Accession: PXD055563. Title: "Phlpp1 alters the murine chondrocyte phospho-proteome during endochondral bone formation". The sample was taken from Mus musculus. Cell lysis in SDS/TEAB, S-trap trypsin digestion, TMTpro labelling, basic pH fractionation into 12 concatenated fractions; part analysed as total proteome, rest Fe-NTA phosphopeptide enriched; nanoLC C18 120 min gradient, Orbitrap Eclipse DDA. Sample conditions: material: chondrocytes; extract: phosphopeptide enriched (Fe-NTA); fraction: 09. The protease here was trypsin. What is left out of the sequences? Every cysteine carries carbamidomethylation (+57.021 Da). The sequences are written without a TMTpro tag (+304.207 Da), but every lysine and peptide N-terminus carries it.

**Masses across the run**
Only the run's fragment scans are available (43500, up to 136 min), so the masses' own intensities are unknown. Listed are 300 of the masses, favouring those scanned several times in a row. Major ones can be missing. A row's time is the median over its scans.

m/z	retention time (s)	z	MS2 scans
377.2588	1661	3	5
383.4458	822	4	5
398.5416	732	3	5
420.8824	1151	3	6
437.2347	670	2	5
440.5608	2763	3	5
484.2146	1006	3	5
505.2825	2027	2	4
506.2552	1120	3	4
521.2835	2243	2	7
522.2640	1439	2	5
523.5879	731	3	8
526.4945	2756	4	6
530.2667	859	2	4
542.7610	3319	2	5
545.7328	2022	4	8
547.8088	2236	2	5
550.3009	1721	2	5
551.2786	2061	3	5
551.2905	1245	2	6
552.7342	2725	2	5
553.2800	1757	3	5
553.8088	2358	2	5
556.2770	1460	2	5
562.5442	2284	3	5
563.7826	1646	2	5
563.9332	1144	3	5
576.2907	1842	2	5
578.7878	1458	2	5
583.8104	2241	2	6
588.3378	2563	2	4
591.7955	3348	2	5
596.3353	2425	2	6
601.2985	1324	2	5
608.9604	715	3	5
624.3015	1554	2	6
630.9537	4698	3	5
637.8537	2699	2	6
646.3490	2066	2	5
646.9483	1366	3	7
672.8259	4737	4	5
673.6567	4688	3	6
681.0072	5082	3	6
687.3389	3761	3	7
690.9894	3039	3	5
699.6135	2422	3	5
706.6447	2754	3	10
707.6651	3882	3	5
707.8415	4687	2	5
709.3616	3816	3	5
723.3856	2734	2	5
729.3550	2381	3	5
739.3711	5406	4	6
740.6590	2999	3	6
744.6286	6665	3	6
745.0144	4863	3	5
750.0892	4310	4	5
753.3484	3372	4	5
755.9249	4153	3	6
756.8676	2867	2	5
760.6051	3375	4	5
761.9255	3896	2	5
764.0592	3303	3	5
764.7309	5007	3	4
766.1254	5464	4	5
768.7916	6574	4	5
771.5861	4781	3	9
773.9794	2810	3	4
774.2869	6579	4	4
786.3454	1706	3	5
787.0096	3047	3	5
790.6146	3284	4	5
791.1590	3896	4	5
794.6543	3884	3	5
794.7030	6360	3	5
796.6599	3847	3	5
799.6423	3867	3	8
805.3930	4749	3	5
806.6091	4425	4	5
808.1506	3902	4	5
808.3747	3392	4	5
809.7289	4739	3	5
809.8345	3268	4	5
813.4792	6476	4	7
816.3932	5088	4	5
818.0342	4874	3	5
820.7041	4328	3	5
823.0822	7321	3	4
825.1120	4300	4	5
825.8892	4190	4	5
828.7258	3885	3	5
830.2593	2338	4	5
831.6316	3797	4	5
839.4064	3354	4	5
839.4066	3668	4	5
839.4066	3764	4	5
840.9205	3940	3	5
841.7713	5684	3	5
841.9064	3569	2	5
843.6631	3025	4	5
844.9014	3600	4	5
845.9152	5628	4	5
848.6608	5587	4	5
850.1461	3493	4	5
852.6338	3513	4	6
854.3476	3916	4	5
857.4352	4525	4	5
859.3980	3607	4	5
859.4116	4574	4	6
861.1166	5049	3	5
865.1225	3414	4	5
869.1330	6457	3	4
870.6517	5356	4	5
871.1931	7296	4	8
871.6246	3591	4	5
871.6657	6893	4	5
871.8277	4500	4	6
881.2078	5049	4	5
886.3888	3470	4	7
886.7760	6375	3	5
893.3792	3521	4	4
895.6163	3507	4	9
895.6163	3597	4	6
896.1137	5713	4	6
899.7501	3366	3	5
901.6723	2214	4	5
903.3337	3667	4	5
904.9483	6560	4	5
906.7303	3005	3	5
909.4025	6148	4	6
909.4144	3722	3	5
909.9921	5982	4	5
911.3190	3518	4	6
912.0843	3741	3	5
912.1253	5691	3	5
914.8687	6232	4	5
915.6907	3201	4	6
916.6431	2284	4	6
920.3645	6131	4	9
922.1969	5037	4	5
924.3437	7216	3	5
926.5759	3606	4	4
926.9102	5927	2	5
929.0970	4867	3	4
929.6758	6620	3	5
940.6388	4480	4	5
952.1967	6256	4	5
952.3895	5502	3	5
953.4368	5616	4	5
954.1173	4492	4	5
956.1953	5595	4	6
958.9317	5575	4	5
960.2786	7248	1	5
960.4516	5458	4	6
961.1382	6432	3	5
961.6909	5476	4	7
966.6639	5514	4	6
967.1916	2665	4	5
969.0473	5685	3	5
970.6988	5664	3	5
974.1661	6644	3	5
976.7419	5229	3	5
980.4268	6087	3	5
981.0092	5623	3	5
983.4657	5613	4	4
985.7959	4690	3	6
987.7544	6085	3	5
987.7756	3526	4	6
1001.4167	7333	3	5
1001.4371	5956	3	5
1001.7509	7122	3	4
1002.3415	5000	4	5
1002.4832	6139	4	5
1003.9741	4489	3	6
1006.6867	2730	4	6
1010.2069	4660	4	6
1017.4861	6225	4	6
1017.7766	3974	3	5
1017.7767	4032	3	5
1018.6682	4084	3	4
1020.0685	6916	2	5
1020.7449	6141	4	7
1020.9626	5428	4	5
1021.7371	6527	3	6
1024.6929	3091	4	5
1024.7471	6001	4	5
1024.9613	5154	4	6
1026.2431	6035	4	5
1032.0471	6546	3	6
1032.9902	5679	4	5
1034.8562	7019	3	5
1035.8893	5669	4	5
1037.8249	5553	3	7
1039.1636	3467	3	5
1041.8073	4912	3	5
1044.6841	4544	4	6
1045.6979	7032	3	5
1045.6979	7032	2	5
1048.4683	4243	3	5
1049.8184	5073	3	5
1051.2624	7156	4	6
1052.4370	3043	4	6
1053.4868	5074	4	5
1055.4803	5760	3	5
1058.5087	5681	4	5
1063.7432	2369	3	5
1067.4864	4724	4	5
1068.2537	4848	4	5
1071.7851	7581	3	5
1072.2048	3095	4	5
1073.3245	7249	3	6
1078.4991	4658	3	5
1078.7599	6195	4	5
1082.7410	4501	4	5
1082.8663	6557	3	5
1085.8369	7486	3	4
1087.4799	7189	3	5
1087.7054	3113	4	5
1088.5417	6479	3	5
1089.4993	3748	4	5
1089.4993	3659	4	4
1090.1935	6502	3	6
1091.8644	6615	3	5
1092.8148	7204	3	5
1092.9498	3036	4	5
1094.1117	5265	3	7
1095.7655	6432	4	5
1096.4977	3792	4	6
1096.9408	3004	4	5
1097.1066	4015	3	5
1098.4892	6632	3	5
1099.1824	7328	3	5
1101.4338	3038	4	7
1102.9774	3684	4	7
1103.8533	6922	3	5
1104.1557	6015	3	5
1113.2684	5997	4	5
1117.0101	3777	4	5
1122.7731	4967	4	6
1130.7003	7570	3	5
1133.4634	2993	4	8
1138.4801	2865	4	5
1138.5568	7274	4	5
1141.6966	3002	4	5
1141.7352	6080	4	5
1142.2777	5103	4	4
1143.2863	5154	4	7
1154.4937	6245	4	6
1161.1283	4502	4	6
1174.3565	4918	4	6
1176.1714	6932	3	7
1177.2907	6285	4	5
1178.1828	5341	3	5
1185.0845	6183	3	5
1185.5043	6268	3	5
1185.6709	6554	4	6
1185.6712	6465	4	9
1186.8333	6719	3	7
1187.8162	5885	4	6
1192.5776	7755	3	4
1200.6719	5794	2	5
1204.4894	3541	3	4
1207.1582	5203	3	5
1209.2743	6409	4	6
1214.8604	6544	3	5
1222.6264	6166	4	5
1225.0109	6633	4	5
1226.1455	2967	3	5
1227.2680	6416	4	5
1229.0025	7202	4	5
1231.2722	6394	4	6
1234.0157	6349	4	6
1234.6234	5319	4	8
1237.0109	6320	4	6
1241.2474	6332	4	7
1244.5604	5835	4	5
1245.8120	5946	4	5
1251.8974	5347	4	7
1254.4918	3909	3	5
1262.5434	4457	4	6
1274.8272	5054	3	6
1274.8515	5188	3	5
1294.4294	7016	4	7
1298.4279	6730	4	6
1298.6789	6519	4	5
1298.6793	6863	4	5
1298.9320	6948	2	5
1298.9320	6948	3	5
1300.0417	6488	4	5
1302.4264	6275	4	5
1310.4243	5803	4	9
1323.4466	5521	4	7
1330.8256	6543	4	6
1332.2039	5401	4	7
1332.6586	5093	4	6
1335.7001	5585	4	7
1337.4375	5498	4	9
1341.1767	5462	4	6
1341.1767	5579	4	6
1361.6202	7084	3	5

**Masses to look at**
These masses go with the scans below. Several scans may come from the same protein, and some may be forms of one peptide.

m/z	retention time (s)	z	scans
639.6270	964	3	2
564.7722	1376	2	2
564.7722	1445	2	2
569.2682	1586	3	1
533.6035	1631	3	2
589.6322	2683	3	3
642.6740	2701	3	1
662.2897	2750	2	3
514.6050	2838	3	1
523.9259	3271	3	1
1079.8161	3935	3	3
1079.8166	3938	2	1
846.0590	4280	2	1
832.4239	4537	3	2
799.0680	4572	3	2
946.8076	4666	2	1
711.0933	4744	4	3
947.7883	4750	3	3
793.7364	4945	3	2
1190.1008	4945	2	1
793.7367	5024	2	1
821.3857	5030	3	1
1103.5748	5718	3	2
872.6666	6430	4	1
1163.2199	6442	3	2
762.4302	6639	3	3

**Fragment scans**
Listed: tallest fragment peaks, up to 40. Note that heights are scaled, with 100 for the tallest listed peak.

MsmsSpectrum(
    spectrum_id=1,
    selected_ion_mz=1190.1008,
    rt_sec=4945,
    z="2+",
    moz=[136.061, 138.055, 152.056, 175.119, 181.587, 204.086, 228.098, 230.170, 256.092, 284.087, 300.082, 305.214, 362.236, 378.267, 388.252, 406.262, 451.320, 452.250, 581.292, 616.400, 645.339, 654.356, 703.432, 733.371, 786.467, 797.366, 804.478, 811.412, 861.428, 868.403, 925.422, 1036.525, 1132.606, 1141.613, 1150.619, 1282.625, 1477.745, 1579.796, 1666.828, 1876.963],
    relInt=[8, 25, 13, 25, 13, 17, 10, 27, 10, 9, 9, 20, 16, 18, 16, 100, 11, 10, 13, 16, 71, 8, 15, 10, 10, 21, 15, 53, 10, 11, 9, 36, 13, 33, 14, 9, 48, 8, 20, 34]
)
ID: TPISTPVSGTPQPS[Phospho]PMIER, probability 0.90
Source protein: BAR/IMD domain-containing adapter protein 2-like 1 (Baiap2l1, Q9DBJ3)
Peak annotations: y1 = 175.12; y5 = 645.34; b1 = 406.26; b3 = 616.40; b4 = 703.43; b5 = 804.48; y7-H3PO4 = 811.41; y9-H3PO4 = 1036.53; y14-H3PO4 = 1477.75; b5-H2O = 786.47; a1 = 378.27; tag ion = 305.21

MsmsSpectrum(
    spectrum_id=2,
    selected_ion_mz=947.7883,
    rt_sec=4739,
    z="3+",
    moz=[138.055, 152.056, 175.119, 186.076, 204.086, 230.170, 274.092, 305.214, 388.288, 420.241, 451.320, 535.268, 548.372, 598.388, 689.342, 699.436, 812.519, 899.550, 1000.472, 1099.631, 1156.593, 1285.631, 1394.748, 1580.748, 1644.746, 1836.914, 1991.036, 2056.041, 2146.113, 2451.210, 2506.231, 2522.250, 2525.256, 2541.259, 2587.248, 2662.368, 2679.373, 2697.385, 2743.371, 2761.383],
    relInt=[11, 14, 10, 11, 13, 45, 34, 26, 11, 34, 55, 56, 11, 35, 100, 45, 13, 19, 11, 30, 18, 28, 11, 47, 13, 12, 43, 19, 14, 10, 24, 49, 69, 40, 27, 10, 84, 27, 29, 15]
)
ID: DDAT[Phospho]PVRDEPM[Oxidation]DAESITFK, probability 0.99
Source protein: E3 ubiquitin-protein ligase RBBP6 (Rbbp6, P97868)
Peak annotations: y1 = 451.32; y2 = 598.39; y3 = 699.44; y4 = 812.52; y5 = 899.55; y7 = 1099.63; b1 = 420.24; b2 = 535.27; y10-CH4SO = 1394.75; y15-CH4SO = 1991.04; b4-H3PO4 = 689.34; b8-H3PO4 = 1156.59; b9-H3PO4 = 1285.63; b12-H3PO4 = 1644.75; tag ion = 305.21

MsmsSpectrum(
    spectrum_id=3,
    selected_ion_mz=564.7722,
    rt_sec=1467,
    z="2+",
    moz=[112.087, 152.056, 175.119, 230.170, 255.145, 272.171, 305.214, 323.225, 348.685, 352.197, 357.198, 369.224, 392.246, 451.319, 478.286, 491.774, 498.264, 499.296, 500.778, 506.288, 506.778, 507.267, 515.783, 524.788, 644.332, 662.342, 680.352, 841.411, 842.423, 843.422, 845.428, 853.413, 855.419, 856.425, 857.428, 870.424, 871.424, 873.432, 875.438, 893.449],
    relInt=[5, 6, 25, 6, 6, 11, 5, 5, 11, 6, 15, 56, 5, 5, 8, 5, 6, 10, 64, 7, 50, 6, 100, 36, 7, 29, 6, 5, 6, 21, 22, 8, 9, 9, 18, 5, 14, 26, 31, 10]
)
ID: SNSS[Phospho]PPR, probability 0.90 or SNS[Phospho]SPPR, probability 0.10
Source protein: E3 ubiquitin-protein ligase RBBP6 (Rbbp6, P97868)
Peak annotations, taking the likeliest candidate: y1 = 175.12; y2 = 272.17; y3 = 369.22; b1 = 392.25; b2 = 506.29; y2-NH3 = 255.15; y3-NH3 = 352.20; b4-H3PO4 = 662.34; precursor-H3PO4 2+ = 515.78; Imm-R-NH3 = 112.09; tag ion = 305.21

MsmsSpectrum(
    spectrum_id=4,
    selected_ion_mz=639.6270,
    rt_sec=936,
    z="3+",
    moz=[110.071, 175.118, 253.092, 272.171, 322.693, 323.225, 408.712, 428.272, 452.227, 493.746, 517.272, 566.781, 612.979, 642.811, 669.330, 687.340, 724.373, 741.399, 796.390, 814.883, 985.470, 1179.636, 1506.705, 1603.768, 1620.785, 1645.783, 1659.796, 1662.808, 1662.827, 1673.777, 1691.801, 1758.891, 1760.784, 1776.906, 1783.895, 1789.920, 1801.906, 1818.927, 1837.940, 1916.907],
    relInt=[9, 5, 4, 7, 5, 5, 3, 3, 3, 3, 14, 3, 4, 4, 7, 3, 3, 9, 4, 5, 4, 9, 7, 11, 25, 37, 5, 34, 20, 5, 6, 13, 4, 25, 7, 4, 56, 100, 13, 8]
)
ID: HDTSASTQST[Phospho]PASSR, probability 0.55 or HDTSASTQS[Phospho]TPASSR, probability 0.25 or HDTSAST[Phospho]QSTPASSR, probability 0.05
Source protein: Spectrin beta chain, non-erythrocytic 1 (Sptbn1, Q62261)
Peak annotations, taking the likeliest candidate: y1 = 175.12; y5 = 517.27; b5 2+ = 408.71; b6 2+ = 452.23; b8 2+ = 566.78; y7-H3PO4 = 687.34; b7-H2O 2+ = 493.75; Imm-H = 110.07

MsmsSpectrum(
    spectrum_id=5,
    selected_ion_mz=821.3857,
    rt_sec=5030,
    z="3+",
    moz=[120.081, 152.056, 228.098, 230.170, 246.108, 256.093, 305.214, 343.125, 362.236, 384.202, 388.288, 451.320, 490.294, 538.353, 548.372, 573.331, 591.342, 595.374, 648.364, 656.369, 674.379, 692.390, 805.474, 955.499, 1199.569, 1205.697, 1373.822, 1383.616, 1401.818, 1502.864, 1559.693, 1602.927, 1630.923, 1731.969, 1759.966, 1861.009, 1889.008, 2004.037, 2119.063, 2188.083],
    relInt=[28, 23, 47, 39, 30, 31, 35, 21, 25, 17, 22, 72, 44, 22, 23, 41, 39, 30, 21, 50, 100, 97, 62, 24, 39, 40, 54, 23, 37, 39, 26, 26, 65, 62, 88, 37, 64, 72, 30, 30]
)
ID: GQTTLPFRPVTQEEDDS[Phospho]AS, probability 0.85 or GQTTLPFRPVTQEEDDSAS[Phospho], probability 0.15
Source protein: Structural maintenance of chromosomes protein 6 (Smc6, Q924W5)
Peak annotations, taking the likeliest candidate: b1 = 362.24; b2 = 490.29; b3 = 591.34; b4 = 692.39; b5 = 805.47; b8 = 1205.70; b10 = 1401.82; b11 = 1502.86; b12 = 1630.92; b13 = 1759.97; b14 = 1889.01; b15 = 2004.04; b16 = 2119.06; y3-H3PO4 = 246.11; y14-H3PO4 = 1559.69; b3-H2O = 573.33; b4-H2O = 674.38; b17-H3PO4 = 2188.08; a10 = 1373.82; a12 = 1602.93; a13 = 1731.97; a14 = 1861.01; Imm-F = 120.08; tag ion = 305.21

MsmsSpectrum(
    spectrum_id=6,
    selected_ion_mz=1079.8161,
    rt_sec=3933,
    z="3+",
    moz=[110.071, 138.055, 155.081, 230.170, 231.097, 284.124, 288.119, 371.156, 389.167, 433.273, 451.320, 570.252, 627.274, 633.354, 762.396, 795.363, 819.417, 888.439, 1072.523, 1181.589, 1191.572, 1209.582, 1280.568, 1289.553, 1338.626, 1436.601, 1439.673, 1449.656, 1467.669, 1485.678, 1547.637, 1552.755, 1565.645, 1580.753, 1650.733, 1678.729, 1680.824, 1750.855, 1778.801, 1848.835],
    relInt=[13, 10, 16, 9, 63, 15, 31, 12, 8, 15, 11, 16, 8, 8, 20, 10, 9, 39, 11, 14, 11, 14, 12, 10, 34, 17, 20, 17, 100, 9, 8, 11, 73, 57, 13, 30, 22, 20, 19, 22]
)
ID: QAEEGS[Phospho]PSHEEIVAPGESAQGSVSTTGPD, probability 0.98
Source protein: Zinc finger and BTB domain containing 37 (Zbtb37, Q8C3U9)
Peak annotations: y2 = 231.10; y3 = 288.12; y4 = 389.17; b1 = 433.27; b3 = 633.35; b4 = 762.40; b5 = 819.42; b10 = 1436.60; b11 = 1565.65; b12 = 1678.73; b14 = 1848.84; y4-H2O = 371.16; b6-H3PO4 = 888.44; b8-H3PO4 = 1072.52; b9-H3PO4 = 1209.58; b9-H2O = 1289.55; b10-H3PO4 = 1338.63; b11-H3PO4 = 1467.67; b11-H2O = 1547.64; b12-H3PO4 = 1580.75; b14-H3PO4 = 1750.86; a12 = 1650.73; int PG = 155.08; int PGE = 284.12; int PGESAQ = 570.25; Imm-H = 110.07

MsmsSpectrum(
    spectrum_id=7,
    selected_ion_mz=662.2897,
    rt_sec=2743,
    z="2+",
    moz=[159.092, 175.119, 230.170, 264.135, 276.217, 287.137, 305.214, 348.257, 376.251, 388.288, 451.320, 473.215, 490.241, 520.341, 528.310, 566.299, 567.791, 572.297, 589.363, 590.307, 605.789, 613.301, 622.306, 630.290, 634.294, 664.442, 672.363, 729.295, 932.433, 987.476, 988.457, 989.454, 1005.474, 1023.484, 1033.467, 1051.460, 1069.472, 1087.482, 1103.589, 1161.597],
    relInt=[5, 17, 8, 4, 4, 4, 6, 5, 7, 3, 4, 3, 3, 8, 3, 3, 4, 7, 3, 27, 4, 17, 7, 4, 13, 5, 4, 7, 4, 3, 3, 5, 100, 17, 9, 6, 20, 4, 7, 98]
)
ID: AM[Oxidation]S[Phospho]GSWER, probability 0.95
Source protein: Reticulophagy regulator 3 (Retreg3, Q9CQV4)
Peak annotations: y1 = 175.12; y3 = 490.24; y5 = 634.29; b1 = 376.25; y2-NH3 = 287.14; y3-NH3 = 473.22; b4-H2O = 729.30; a1 = 348.26; precursor-H3PO4 2+ = 613.30; precursor-CH4SO 2+ = 630.29; Imm-W = 159.09; tag ion = 305.21

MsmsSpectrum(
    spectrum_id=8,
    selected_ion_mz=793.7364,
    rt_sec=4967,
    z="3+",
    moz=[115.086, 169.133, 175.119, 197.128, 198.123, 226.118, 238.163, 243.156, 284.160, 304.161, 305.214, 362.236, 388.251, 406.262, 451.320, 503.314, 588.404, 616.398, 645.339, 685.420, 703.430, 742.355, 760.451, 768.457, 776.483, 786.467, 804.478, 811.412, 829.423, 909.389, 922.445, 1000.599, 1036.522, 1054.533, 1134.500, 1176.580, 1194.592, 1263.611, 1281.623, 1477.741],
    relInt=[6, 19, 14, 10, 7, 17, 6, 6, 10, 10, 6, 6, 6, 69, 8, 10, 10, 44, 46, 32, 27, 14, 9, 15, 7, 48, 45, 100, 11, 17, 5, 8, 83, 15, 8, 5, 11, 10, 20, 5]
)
Same neutral mass as scan 1, in a different charge state and at about the same time. The peaks in common include that scan's b1, b3, b4, b5, y1 and y5.
ID: TPISTPVSGTPQPS[Phospho]PMIER, probability 0.99
Source protein: BAR/IMD domain-containing adapter protein 2-like 1 (Baiap2l1, Q9DBJ3)
Peak annotations: y1 = 175.12; y2 = 304.16; y5 = 645.34; y7 = 909.39; y9 = 1134.50; b1 = 406.26; b2 = 503.31; b3 = 616.40; b4 = 703.43; b5 = 804.48; b7 = 1000.60; y7-H3PO4 = 811.41; y9-H3PO4 = 1036.52; y11-H3PO4 = 1194.59; y12-H3PO4 = 1281.62; y14-H3PO4 = 1477.74; b4-H2O = 685.42; b5-H2O = 786.47; a3 = 588.40; a5 = 776.48; int PV-CO = 169.13; int PV = 197.13; int PQ-CO = 198.12; int PQ = 226.12; int PVS = 284.16; tag ion = 305.21

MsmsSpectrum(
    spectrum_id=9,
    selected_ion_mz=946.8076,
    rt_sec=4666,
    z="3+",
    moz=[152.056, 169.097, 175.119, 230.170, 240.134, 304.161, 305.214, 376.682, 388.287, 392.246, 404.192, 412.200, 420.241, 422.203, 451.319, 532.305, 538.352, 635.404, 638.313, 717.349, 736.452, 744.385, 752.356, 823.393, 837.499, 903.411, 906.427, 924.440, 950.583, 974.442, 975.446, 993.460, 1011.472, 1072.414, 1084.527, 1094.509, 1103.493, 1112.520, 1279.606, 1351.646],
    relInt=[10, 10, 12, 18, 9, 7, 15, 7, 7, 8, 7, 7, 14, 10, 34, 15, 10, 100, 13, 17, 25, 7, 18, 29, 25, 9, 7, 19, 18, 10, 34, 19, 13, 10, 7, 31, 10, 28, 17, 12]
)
ID: DSMNATSTPAASS[Phospho]PSVLTTPSK, probability 0.75 or DSMNATSTPAASSPS[Phospho]VLTTPSK, probability 0.15 or DSMNATSTPAAS[Phospho]SPSVLTTPSK, probability 0.10
Source protein: Protein HIRA (Hira, Q61666)
Peak annotations, taking the likeliest candidate: y1 = 451.32; y2 = 538.35; y3 = 635.40; y4 = 736.45; y5 = 837.50; y6 = 950.58; y11 2+ = 744.39; b1 = 420.24; b3 = 638.31; b4 = 752.36; b5 = 823.39; b6 = 924.44; b7 = 1011.47; b8 = 1112.52; b11 = 1351.65; b6-H2O = 906.43; b7-H2O = 993.46; b8-H2O = 1094.51; a1 = 392.25; a8 = 1084.53; int PA = 169.10; int PAA = 240.13; tag ion = 305.21

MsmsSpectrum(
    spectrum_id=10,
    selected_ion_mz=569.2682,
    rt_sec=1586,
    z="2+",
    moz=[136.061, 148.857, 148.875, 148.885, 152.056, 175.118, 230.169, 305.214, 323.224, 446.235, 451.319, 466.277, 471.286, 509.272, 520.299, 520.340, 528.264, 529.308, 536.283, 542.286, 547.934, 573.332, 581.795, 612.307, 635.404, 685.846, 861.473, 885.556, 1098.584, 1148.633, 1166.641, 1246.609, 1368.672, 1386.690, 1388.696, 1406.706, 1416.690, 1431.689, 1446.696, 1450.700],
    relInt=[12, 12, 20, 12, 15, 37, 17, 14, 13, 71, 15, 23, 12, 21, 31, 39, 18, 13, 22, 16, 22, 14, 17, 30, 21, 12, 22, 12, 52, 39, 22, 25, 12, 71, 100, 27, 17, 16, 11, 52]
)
ID: none found

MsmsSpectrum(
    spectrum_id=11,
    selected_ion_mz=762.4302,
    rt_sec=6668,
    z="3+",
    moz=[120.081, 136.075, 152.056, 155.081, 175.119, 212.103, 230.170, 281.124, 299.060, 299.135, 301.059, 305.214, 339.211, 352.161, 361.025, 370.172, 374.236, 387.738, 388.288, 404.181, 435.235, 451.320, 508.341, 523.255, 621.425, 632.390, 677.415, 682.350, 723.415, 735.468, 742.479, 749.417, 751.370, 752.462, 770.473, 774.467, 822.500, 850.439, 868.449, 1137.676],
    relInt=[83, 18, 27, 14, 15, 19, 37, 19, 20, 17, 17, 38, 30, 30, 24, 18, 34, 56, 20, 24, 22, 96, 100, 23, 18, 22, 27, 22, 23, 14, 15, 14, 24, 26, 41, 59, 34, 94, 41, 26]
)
ID: S[Phospho]PISVPGGSALISNLGK, probability 0.99
Source protein: Host cell factor 1 (Hcfc1, Q61191)
Peak annotations: y1 = 451.32; y2 = 508.34; y3 = 621.43; y4 = 735.47; y5 = 822.50; b3 = 682.35; b5 = 868.45; b4-H2O = 751.37; b5-H3PO4 = 770.47; b5-H2O = 850.44; int PGG = 212.10; int PGGS = 299.14; int PGGSA = 370.17; tag ion = 305.21

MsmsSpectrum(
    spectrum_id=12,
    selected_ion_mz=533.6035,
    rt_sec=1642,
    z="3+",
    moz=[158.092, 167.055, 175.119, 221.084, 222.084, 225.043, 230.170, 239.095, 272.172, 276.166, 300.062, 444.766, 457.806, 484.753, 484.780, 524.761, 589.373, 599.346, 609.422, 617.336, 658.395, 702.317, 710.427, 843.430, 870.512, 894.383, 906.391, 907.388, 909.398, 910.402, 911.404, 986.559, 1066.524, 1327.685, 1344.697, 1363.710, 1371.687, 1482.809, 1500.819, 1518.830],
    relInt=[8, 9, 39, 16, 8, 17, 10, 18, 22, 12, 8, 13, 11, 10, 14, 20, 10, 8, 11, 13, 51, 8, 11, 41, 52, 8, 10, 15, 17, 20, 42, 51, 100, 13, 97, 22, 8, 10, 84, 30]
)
ID: RAGS[Phospho]PEVQGASR, probability 0.90
Source protein: Lysine-specific demethylase hairless (Hr, Q61645)
Peak annotations: y1 = 175.12; y6 = 617.34; y8 = 843.43; b3 = 589.37; y1-NH3 = 158.09; b4-H3PO4 = 658.40

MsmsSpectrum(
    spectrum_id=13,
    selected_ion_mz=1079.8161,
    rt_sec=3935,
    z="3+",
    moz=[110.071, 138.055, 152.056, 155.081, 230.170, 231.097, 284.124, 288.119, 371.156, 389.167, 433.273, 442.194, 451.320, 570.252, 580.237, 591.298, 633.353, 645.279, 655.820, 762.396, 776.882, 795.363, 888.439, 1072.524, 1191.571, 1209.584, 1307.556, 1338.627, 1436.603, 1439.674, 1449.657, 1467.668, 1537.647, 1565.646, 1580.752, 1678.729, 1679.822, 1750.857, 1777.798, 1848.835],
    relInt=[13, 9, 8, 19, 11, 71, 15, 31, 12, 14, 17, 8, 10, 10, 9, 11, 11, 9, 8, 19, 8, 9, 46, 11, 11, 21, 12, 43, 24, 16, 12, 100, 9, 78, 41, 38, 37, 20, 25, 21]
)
The same precursor as scan 6 and at about the same time. Shared peaks include that scan's b4, b10, b11, b12, b14, y2, y3 and y4.
ID: QAEEGS[Phospho]PSHEEIVAPGESAQGSVSTTGPD, probability 0.98
Source protein: Zinc finger and BTB domain containing 37 (Zbtb37, Q8C3U9)
Peak annotations: y2 = 231.10; y3 = 288.12; y4 = 389.17; b1 = 433.27; b3 = 633.35; b4 = 762.40; b9 = 1307.56; b10 = 1436.60; b11 = 1565.65; b12 = 1678.73; b13 = 1777.80; b14 = 1848.84; y4-H2O = 371.16; b6-H3PO4 = 888.44; b8-H3PO4 = 1072.52; b9-H3PO4 = 1209.58; b9-H2O 2+ = 645.28; b10-H3PO4 = 1338.63; b11-H3PO4 = 1467.67; b12-H3PO4 = 1580.75; b13-H3PO4 = 1679.82; b14-H3PO4 = 1750.86; a11 = 1537.65; int PG = 155.08; int PGE = 284.12; int PGESA = 442.19; int PGESAQ = 570.25; int PSHEE = 580.24; Imm-H = 110.07

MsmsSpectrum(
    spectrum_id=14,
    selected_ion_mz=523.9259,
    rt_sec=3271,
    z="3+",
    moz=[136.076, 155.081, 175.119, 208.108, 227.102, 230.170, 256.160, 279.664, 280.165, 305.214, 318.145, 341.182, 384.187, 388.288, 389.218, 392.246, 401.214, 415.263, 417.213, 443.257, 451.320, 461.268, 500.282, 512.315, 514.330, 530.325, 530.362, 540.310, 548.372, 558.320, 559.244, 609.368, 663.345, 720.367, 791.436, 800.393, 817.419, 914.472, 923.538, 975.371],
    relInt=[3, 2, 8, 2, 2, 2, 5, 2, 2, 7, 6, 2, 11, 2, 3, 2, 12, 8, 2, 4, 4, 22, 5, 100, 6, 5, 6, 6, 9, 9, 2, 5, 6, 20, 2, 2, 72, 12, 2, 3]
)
ID: SS[Phospho]PPPGYVPER, probability 0.98
Source protein: Mitogen-activated protein kinase kinase kinase 3 (Map3k3, Q61084)
Peak annotations: y1 = 175.12; y3 = 401.21; y4 = 500.28; y5 = 663.35; y6 = 720.37; y7 = 817.42; y8 = 914.47; b1 = 392.25; b2 = 559.24; y3-NH3 = 384.19; y7-NH3 = 800.39; b2-H3PO4 = 461.27; b3-H3PO4 = 558.32; int PG = 155.08; int PE = 227.10; int PGY = 318.15; int PGYV = 417.21; Imm-Y = 136.08; tag ion = 305.21

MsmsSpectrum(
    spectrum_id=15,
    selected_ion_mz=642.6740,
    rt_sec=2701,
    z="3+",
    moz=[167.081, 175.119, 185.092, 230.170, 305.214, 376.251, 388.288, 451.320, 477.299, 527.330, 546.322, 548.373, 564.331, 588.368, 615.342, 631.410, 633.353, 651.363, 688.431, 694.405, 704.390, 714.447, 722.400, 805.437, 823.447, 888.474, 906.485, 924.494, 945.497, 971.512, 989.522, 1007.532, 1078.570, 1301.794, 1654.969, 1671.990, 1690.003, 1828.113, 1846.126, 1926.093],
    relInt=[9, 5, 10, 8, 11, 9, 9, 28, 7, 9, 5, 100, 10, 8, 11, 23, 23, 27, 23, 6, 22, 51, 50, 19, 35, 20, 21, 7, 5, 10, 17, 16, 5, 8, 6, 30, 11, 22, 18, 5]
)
ID: ATSSATTTATT[Phospho]PK, probability 0.95
Source protein: Uncharacterized protein C19orf47 homolog (2310022A10Rik, G5E8E3)
Peak annotations: y1 = 451.32; y2 = 548.37; b1 = 376.25; b2 = 477.30; b3 = 564.33; b4 = 651.36; b5 = 722.40; b6 = 823.45; b7 = 924.49; y3-H3PO4 = 631.41; b3-H2O = 546.32; b4-H2O = 633.35; b5-H2O = 704.39; b6-H2O = 805.44; b7-H2O = 906.49; b8-H2O = 1007.53; b9-H2O = 1078.57; a5 = 694.41; tag ion = 305.21

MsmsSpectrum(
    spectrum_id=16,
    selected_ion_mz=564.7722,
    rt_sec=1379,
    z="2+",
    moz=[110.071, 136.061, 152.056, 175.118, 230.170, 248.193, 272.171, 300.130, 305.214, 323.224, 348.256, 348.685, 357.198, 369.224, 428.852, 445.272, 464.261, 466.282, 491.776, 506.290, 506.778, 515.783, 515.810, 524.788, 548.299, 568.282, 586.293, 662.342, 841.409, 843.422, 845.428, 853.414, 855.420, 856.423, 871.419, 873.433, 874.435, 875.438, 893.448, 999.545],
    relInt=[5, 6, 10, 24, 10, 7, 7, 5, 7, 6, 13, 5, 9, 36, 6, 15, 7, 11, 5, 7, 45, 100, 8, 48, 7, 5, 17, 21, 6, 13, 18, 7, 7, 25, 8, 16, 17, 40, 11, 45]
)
Same precursor as scan 3. Recurring here: that scan's b2, y1, y2 and y3.
ID: SNSS[Phospho]PPR, probability 0.90 or SNS[Phospho]SPPR, probability 0.05
Source protein: E3 ubiquitin-protein ligase RBBP6 (Rbbp6, P97868)
Peak annotations, taking the likeliest candidate: y1 = 175.12; y2 = 272.17; y3 = 369.22; b2 = 506.29; b4-H3PO4 = 662.34; precursor-H3PO4 2+ = 515.78; tag ion = 305.21

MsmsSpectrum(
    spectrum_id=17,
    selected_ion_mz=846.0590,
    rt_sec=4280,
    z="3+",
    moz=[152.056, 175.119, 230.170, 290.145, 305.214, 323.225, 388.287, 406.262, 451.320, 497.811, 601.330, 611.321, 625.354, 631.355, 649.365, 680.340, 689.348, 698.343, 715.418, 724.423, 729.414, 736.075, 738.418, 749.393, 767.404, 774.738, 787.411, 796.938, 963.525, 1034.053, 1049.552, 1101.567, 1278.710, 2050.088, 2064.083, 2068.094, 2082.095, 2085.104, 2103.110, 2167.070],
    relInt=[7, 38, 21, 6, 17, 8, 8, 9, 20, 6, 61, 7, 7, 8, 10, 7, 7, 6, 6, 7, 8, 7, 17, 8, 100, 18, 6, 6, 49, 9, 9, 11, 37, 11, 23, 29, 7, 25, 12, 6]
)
ID: TS[Phospho]SKESS[Phospho]PVPS[Phospho]PTLDR, probability 0.50 or TSS[Phospho]KESS[Phospho]PVPS[Phospho]PTLDR, probability 0.30 or TS[Phospho]SKES[Phospho]SPVPS[Phospho]PTLDR, probability 0.10 or TSS[Phospho]KES[Phospho]SPVPS[Phospho]PTLDR, probability 0.05
Source protein: Spectrin beta chain, non-erythrocytic 1 (Sptbn1, Q62261)
Peak annotations, taking the likeliest candidate: y1 = 175.12; y2 = 290.15; y5 = 601.33; b1 = 406.26; b5 2+ = 611.32; y7-H3PO4 = 767.40; y9-H3PO4 = 963.53; b4-H3PO4 2+ = 497.81; b7-H3PO4 2+ = 689.35; b9-H3PO4 2+ = 787.41; tag ion = 305.21

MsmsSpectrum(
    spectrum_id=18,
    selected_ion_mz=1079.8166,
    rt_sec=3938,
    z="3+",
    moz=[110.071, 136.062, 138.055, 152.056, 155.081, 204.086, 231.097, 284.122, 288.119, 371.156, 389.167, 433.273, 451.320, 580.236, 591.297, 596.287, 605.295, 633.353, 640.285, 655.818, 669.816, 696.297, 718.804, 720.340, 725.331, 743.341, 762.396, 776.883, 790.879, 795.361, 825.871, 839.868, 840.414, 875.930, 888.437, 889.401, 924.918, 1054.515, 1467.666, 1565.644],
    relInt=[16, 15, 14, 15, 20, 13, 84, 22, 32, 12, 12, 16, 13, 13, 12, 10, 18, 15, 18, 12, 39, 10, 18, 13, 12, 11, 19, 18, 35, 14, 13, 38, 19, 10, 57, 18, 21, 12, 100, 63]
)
Same precursor as scan 6 and at about the same time. Recurring here: scan 6's b1, b3, b4, b11, y2, y3 and y4.
ID: QAEEGS[Phospho]PSHEEIVAPGESAQGSVSTTGPD, probability 0.85
Source protein: Zinc finger and BTB domain containing 37 (Zbtb37, Q8C3U9)
Peak annotations: y2 = 231.10; y3 = 288.12; y4 = 389.17; b1 = 433.27; b3 = 633.35; b4 = 762.40; b10 2+ = 718.80; b11 = 1565.64; b12 2+ = 839.87; b13 2+ = 889.40; b14 2+ = 924.92; y4-H2O = 371.16; b6-H3PO4 = 888.44; b9-H3PO4 2+ = 605.30; b10-H3PO4 2+ = 669.82; b11-H3PO4 = 1467.67; b12-H3PO4 2+ = 790.88; b13-H3PO4 2+ = 840.41; b14-H3PO4 2+ = 875.93; int PG = 155.08; int PGE = 284.12; int PSHEE = 580.24; Imm-H = 110.07

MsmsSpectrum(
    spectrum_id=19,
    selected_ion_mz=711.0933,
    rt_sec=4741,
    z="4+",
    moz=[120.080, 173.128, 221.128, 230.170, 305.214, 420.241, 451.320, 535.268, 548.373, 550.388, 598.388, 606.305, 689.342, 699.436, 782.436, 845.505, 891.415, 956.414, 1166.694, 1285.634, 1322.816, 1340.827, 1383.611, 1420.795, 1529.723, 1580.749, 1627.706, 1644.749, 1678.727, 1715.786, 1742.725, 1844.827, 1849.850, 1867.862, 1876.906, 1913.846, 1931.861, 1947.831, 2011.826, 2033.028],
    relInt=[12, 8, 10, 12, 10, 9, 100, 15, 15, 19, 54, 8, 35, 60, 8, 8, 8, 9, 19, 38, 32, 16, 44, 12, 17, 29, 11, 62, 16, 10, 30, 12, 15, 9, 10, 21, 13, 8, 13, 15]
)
The same neutral mass as scan 2, in a different charge state and at about the same time. Shared peaks include scan 2's b1, b2, y1, y2 and y3.
ID: DDAT[Phospho]PVRDEPM[Oxidation]DAESITFK, probability 0.99
Source protein: E3 ubiquitin-protein ligase RBBP6 (Rbbp6, P97868)
Peak annotations: y1 = 451.32; y2 = 598.39; y3 = 699.44; b1 = 420.24; b2 = 535.27; b3 = 606.31; b9 = 1383.61; b11 = 1627.71; b12 = 1742.73; b4-H3PO4 = 689.34; b9-H3PO4 = 1285.63; b11-H3PO4 = 1529.72; b12-H3PO4 = 1644.75; b12-CH4SO = 1678.73; b13-H3PO4 = 1715.79; b14-H3PO4 = 1844.83; b15-H3PO4 = 1931.86; b15-H2O = 2011.83; Imm-F = 120.08; tag ion = 305.21

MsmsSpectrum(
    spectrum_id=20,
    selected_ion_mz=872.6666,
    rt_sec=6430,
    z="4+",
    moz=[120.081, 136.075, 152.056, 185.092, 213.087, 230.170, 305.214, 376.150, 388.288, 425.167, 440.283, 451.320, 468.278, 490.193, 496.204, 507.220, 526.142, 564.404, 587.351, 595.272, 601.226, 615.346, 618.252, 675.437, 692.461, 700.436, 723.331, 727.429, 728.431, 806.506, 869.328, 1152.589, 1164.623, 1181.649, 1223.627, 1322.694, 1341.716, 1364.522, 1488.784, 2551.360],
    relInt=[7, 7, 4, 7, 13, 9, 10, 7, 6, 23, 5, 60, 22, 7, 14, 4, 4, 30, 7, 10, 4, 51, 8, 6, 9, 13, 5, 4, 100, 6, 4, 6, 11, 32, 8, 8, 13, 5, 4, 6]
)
ID: YFLPPDDAVQS[Phospho]DDDSGTVPDYNQLK, probability 0.35 or YFLPPDDAVQSDDDS[Phospho]GTVPDYNQLK, probability 0.35 or YFLPPDDAVQSDDDSGT[Phospho]VPDYNQLK, probability 0.15
Source protein: Host cell factor 1 (Hcfc1, Q61191)
Peak annotations, taking the likeliest candidate: y1 = 451.32; y2 = 564.40; y3 = 692.46; y4 = 806.51; y7 = 1181.65; b1 = 468.28; b2 = 615.35; b3 = 728.43; b7 = 1152.59; b8 = 1223.63; b9 = 1322.69; y3-NH3 = 675.44; y7-NH3 = 1164.62; a1 = 440.28; a2 = 587.35; a3 = 700.44; int PD-CO = 185.09; int PD = 213.09; int PDY = 376.15; int PPDD = 425.17; int PDYN = 490.19; int PPDDA = 496.20; int PPDDAV = 595.27; int PDYNQ = 618.25; Imm-F = 120.08; Imm-Y = 136.08; tag ion = 305.21

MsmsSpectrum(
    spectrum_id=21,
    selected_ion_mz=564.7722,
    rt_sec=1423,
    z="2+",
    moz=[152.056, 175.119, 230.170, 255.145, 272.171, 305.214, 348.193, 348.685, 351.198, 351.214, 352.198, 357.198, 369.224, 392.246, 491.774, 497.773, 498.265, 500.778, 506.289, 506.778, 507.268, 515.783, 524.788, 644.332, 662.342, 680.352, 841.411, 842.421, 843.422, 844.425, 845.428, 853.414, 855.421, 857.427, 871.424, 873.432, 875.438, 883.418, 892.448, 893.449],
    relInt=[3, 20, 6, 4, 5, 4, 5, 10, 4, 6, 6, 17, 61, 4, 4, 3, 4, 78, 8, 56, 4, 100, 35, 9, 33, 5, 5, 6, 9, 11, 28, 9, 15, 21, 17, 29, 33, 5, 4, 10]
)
The same precursor as scan 3. Shared peaks include scan 3's b1, b2, y1, y2 and y3.
ID: SNSS[Phospho]PPR, probability 0.95 or SNS[Phospho]SPPR, probability 0.05
Source protein: E3 ubiquitin-protein ligase RBBP6 (Rbbp6, P97868)
Peak annotations, taking the likeliest candidate: y1 = 175.12; y2 = 272.17; y3 = 369.22; b1 = 392.25; b2 = 506.29; y2-NH3 = 255.15; y3-H2O = 351.21; y3-NH3 = 352.20; b4-H3PO4 = 662.34; precursor-H3PO4 2+ = 515.78; tag ion = 305.21

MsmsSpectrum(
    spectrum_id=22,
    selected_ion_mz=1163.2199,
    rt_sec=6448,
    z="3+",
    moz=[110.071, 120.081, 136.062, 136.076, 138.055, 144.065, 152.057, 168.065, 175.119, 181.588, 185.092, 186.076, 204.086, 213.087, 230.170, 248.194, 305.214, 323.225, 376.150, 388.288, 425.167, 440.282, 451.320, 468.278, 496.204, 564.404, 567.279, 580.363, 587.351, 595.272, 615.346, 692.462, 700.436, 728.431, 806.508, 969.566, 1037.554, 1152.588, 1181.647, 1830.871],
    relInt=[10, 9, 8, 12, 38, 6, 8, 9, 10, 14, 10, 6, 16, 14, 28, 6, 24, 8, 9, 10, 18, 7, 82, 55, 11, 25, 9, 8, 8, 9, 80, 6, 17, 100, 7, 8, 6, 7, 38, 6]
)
ID: YFLPPDDAVQS[Phospho]DDDSGTVPDYNQLK, probability 0.35 or YFLPPDDAVQSDDDS[Phospho]GTVPDYNQLK, probability 0.35 or YFLPPDDAVQSDDDSGT[Phospho]VPDYNQLK, probability 0.15
Source protein: Host cell factor 1 (Hcfc1, Q61191)
Peak annotations, taking the likeliest candidate: y1 = 451.32; y2 = 564.40; y3 = 692.46; y4 = 806.51; y5 = 969.57; y7 = 1181.65; b1 = 468.28; b2 = 615.35; b3 = 728.43; b6 = 1037.55; b7 = 1152.59; a1 = 440.28; a2 = 587.35; a3 = 700.44; int PD-CO = 185.09; int PD = 213.09; int PDY = 376.15; int PPDD = 425.17; int PPDDA = 496.20; int PPDDAV = 595.27; Imm-F = 120.08; Imm-Y = 136.08; tag ion = 305.21

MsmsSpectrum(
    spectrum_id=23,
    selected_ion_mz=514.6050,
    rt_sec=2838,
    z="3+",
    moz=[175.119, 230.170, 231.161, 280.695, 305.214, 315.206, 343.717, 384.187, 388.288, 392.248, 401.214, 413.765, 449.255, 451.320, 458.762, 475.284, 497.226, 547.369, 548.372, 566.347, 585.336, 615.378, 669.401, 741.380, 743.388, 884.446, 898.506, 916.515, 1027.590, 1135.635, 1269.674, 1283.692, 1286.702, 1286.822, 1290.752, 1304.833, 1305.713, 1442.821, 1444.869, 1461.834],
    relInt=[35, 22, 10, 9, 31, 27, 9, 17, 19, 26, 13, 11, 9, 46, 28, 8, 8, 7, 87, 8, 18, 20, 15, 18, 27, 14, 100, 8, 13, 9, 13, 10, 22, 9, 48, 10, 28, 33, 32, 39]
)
ID: VRS[Phospho]TEALPER, probability 0.85
Source protein: Utrophin (Utrn, E9Q6R7)
Peak annotations: y1 = 175.12; y3 = 401.21; y5 = 585.34; b2 2+ = 280.70; y3-NH3 = 384.19; y8-H3PO4 = 884.45; b3-H3PO4 2+ = 315.21; tag ion = 305.21

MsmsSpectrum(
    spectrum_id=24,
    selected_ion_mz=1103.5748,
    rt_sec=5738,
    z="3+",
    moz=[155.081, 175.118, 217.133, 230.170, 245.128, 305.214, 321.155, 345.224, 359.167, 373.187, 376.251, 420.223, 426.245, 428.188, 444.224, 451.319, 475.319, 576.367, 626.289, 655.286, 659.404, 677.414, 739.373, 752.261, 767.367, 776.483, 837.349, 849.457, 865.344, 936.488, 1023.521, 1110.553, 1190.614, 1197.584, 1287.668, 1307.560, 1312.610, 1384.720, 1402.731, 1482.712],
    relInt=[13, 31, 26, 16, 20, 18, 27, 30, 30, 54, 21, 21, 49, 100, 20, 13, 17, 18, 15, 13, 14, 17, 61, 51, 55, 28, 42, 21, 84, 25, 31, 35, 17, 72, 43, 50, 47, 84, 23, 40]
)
ID: AVTTVTQSTPVPGPSVPPPEELQVS[Phospho]PGPR, probability 0.90
Source protein: Host cell factor 1 (Hcfc1, Q61191)
Peak annotations: y1 = 175.12; y4 = 426.25; b1 = 376.25; b2 = 475.32; b3 = 576.37; b4 = 677.41; b5 = 776.48; y11-H3PO4 = 1190.61; y12-H3PO4 = 1287.67; y13-H3PO4 = 1384.72; b4-H2O = 659.40; tag ion = 305.21

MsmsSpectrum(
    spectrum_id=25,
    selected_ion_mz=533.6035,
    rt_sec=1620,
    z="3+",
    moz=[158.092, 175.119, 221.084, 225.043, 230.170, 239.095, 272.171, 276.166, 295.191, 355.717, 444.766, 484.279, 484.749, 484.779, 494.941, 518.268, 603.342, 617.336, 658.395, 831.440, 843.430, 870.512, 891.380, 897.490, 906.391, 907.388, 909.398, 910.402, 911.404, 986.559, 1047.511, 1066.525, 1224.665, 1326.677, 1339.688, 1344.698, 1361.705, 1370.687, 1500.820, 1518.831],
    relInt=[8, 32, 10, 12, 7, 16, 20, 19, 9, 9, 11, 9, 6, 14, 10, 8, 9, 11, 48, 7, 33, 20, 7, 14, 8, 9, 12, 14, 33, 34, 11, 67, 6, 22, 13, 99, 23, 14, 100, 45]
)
The same precursor as scan 12 and at about the same time. Recurring here: scan 12's y1, y6 and y8.
ID: RAGS[Phospho]PEVQGASR, probability 0.90
Source protein: Lysine-specific demethylase hairless (Hr, Q61645)
Peak annotations: y1 = 175.12; y5 = 518.27; y6 = 617.34; y8 = 843.43; b3 2+ = 295.19; y1-NH3 = 158.09; b4-H3PO4 = 658.40

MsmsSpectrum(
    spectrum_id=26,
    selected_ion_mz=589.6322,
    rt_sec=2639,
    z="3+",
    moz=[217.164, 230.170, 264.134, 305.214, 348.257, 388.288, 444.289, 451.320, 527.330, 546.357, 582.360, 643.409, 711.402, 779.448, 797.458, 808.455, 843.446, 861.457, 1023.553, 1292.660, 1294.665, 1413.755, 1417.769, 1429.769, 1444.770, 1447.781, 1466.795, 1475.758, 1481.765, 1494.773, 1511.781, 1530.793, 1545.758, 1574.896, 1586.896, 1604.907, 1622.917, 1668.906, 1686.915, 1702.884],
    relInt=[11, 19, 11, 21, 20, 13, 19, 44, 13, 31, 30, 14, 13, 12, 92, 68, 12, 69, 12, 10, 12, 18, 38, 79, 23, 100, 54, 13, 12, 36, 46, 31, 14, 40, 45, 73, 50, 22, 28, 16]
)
ID: RPM[Oxidation]SS[Phospho]PEMK, probability 0.80 or RPM[Oxidation]S[Phospho]SPEMK, probability 0.15
Source protein: Host cell factor 1 (Hcfc1, Q61191)
Peak annotations, taking the likeliest candidate: y1 = 451.32; y2 = 582.36; y3 = 711.40; y4 = 808.46; b5-H3PO4 = 861.46; tag ion = 305.21

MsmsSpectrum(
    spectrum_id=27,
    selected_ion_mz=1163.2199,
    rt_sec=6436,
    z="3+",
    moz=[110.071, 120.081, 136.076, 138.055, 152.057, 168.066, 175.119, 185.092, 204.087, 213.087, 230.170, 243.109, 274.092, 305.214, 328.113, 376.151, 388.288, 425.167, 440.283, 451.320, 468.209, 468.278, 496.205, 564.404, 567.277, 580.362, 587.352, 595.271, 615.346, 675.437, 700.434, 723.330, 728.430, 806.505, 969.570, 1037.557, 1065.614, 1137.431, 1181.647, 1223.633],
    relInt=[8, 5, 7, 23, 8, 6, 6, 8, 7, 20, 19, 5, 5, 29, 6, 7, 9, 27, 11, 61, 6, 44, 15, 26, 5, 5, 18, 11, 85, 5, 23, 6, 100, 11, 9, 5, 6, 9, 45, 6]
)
ID: YFLPPDDAVQS[Phospho]DDDSGTVPDYNQLK, probability 0.35 or YFLPPDDAVQSDDDS[Phospho]GTVPDYNQLK, probability 0.35 or YFLPPDDAVQSDDDSGT[Phospho]VPDYNQLK, probability 0.15
Source protein: Host cell factor 1 (Hcfc1, Q61191)
Peak annotations, taking the likeliest candidate: y1 = 451.32; y2 = 564.40; y4 = 806.51; y5 = 969.57; y7 = 1181.65; b1 = 468.28; b2 = 615.35; b3 = 728.43; b6 = 1037.56; b8 = 1223.63; y3-NH3 = 675.44; a1 = 440.28; a2 = 587.35; a3 = 700.43; int PD-CO = 185.09; int PD = 213.09; int NQ = 243.11; int PDD = 328.11; int PDY = 376.15; int PPDD = 425.17; int PPDDA = 496.21; int PPDDAV = 595.27; Imm-F = 120.08; Imm-Y = 136.08; tag ion = 305.21

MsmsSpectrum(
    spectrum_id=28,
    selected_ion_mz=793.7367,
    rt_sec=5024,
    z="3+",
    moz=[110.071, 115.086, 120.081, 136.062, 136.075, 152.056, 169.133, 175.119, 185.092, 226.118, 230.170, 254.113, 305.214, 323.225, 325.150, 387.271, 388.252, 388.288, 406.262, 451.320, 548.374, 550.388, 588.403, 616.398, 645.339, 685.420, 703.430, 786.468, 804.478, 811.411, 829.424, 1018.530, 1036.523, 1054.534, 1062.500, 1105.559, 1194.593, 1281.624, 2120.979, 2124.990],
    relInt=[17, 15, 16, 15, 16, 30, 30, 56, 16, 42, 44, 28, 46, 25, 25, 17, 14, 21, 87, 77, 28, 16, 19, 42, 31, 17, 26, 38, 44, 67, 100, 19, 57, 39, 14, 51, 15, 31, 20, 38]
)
The same precursor as scan 8. A modification may sit on another residue here, which would move the fragments between the two sites. Shared peaks include that scan's b1, b3, b4, b5, y1 and y5.
ID: TPISTPVSGT[Phospho]PQPSPMIER, probability 0.85 or TPISTPVS[Phospho]GTPQPSPMIER, probability 0.05 or TPISTPVSGTPQPS[Phospho]PMIER, probability 0.05
Source protein: BAR/IMD domain-containing adapter protein 2-like 1 (Baiap2l1, Q9DBJ3)
Peak annotations, taking the likeliest candidate: y1 = 175.12; y5 = 645.34; y7 = 829.42; y9 = 1054.53; b1 = 406.26; b3 = 616.40; b4 = 703.43; b5 = 804.48; y7-H2O = 811.41; y9-H2O = 1036.52; y11-H3PO4 = 1194.59; y12-H3PO4 = 1281.62; b4-H2O = 685.42; b5-H2O = 786.47; a3 = 588.40; int PS = 185.09; int PQ = 226.12; tag ion = 305.21

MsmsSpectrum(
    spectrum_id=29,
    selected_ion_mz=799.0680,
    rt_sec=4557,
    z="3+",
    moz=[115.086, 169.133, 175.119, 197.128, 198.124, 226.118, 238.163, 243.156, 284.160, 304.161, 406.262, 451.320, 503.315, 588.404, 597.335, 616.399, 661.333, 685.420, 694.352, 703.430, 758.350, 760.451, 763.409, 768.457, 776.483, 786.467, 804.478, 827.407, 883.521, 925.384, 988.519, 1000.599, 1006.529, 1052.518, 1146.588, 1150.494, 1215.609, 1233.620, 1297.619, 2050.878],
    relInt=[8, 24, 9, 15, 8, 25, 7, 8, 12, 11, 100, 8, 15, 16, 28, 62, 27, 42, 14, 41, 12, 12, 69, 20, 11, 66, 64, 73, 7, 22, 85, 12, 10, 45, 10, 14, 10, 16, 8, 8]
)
Relative to scan 28, this peptide measures about 15.99 Da heavier. The peaks in common include that scan's b1, b3, b4, b5 and y1. Shifted by that mass: scan 28's y5 to 661.33.
ID: TPISTPVSGTPQPS[Phospho]PM[Oxidation]IER, probability 0.99
Source protein: BAR/IMD domain-containing adapter protein 2-like 1 (Baiap2l1, Q9DBJ3)
Peak annotations: y1 = 175.12; y2 = 304.16; y5 = 661.33; y7 = 925.38; y9 = 1150.49; b1 = 406.26; b2 = 503.32; b3 = 616.40; b4 = 703.43; b5 = 804.48; b7 = 1000.60; y5-CH4SO = 597.34; y7-H3PO4 = 827.41; y9-H3PO4 = 1052.52; y12-H3PO4 = 1297.62; b4-H2O = 685.42; b5-H2O = 786.47; b6-H2O = 883.52; a3 = 588.40; a5 = 776.48; int PV-CO = 169.13; int PV = 197.13; int PQ-CO = 198.12; int PQ = 226.12; int PVS = 284.16

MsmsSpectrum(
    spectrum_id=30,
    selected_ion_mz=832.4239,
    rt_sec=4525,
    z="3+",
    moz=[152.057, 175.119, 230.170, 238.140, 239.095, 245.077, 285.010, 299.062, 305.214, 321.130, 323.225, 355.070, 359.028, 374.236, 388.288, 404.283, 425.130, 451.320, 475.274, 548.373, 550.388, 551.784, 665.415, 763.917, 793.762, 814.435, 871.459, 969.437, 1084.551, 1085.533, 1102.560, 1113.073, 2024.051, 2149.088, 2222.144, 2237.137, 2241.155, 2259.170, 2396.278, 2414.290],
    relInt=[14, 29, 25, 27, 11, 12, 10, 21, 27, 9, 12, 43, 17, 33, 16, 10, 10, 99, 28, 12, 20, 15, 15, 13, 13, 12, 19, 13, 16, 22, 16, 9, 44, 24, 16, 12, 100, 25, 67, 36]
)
ID: S[Phospho]PSGGAAGPLLTPSQSLDGSRR, probability 0.90
Source protein: BTB/POZ domain-containing protein KCTD12 (Kctd12, Q6WVG3)
Peak annotations: y1 = 175.12; y4 = 475.27; y4 2+ = 238.14; y10 = 1102.56; y10 2+ = 551.78; y14 2+ = 763.92; y21 = 2024.05; b8 = 969.44; y10-H2O = 1084.55; y10-NH3 = 1085.53; b7-H3PO4 = 814.44; b8-H3PO4 = 871.46; tag ion = 305.21

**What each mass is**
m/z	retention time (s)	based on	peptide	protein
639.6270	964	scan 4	HDTSASTQST[Phospho]PASSR (site uncertain)	Sptbn1
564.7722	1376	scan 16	SNSS[Phospho]PPR (site uncertain)	Rbbp6
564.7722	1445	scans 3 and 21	SNSS[Phospho]PPR (site uncertain)	Rbbp6
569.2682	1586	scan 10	unlabelled	-
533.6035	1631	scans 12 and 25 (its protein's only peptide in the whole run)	RAGS[Phospho]PEVQGASR	Hr (rests on one peptide)
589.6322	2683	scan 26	RPM[Oxidation]SS[Phospho]PEMK (site uncertain)	Hcfc1
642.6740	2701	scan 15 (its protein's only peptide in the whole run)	ATSSATTTATT[Phospho]PK	Uncharacterized protein C19orf47 homolog (G5E8E3) (rests on one peptide)
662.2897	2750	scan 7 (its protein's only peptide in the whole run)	AM[Oxidation]S[Phospho]GSWER	Retreg3 (rests on one peptide)
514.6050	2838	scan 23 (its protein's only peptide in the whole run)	VRS[Phospho]TEALPER	Utrn (rests on one peptide)
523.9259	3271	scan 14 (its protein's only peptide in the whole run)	SS[Phospho]PPPGYVPER	Map3k3 (rests on one peptide)
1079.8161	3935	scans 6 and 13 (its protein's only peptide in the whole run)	QAEEGS[Phospho]PSHEEIVAPGESAQGSVSTTGPD	Zbtb37 (rests on one peptide)
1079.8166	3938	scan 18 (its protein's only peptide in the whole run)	QAEEGS[Phospho]PSHEEIVAPGESAQGSVSTTGPD	Zbtb37 (rests on one peptide)
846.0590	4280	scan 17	TS[Phospho]SKESS[Phospho]PVPS[Phospho]PTLDR (site uncertain)	Sptbn1
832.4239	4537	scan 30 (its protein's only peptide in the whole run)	S[Phospho]PSGGAAGPLLTPSQSLDGSRR	Kctd12 (rests on one peptide)
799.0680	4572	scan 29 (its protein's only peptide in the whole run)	TPISTPVSGTPQPS[Phospho]PM[Oxidation]IER	Baiap2l1 (rests on one peptide)
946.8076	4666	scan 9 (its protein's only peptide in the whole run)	DSMNATSTPAASS[Phospho]PSVLTTPSK (site uncertain)	Hira (rests on one peptide)
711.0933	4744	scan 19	DDAT[Phospho]PVRDEPM[Oxidation]DAESITFK	Rbbp6
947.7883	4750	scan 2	DDAT[Phospho]PVRDEPM[Oxidation]DAESITFK	Rbbp6
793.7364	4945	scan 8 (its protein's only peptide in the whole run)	TPISTPVSGTPQPS[Phospho]PMIER	Baiap2l1 (rests on one peptide)
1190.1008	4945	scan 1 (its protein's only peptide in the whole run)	TPISTPVSGTPQPS[Phospho]PMIER	Baiap2l1 (rests on one peptide)
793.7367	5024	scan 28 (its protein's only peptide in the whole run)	TPISTPVSGT[Phospho]PQPSPMIER (site uncertain)	Baiap2l1 (rests on one peptide)
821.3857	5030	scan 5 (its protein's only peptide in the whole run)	GQTTLPFRPVTQEEDDS[Phospho]AS (site uncertain)	Smc6 (rests on one peptide)
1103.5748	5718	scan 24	AVTTVTQSTPVPGPSVPPPEELQVS[Phospho]PGPR	Hcfc1
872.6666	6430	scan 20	YFLPPDDAVQS[Phospho]DDDSGTVPDYNQLK (site uncertain)	Hcfc1
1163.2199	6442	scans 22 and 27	YFLPPDDAVQS[Phospho]DDDSGTVPDYNQLK (site uncertain)	Hcfc1
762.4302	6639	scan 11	S[Phospho]PISVPGGSALISNLGK	Hcfc1

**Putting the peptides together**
- Scans 2, 3, 16, 19 and 21: 2 peptides of E3 ubiquitin-protein ligase RBBP6 (Rbbp6, P97868). These scans cover residues 982-1000 and 1532-1538 of its 1790 residues.
- Scans 4 and 17: 2 peptides of Spectrin beta chain, non-erythrocytic 1 (Sptbn1, Q62261). These scans cover residues 2158-2173 and 2310-2324 of its 2363 residues.
- Scans 11, 20, 22, 24, 26 and 27: 4 peptides of Host cell factor 1 (Hcfc1, Q61191). These scans cover residues 666-682, 1492-1520, 1838-1862 and 2026-2034 of its 2045 residues.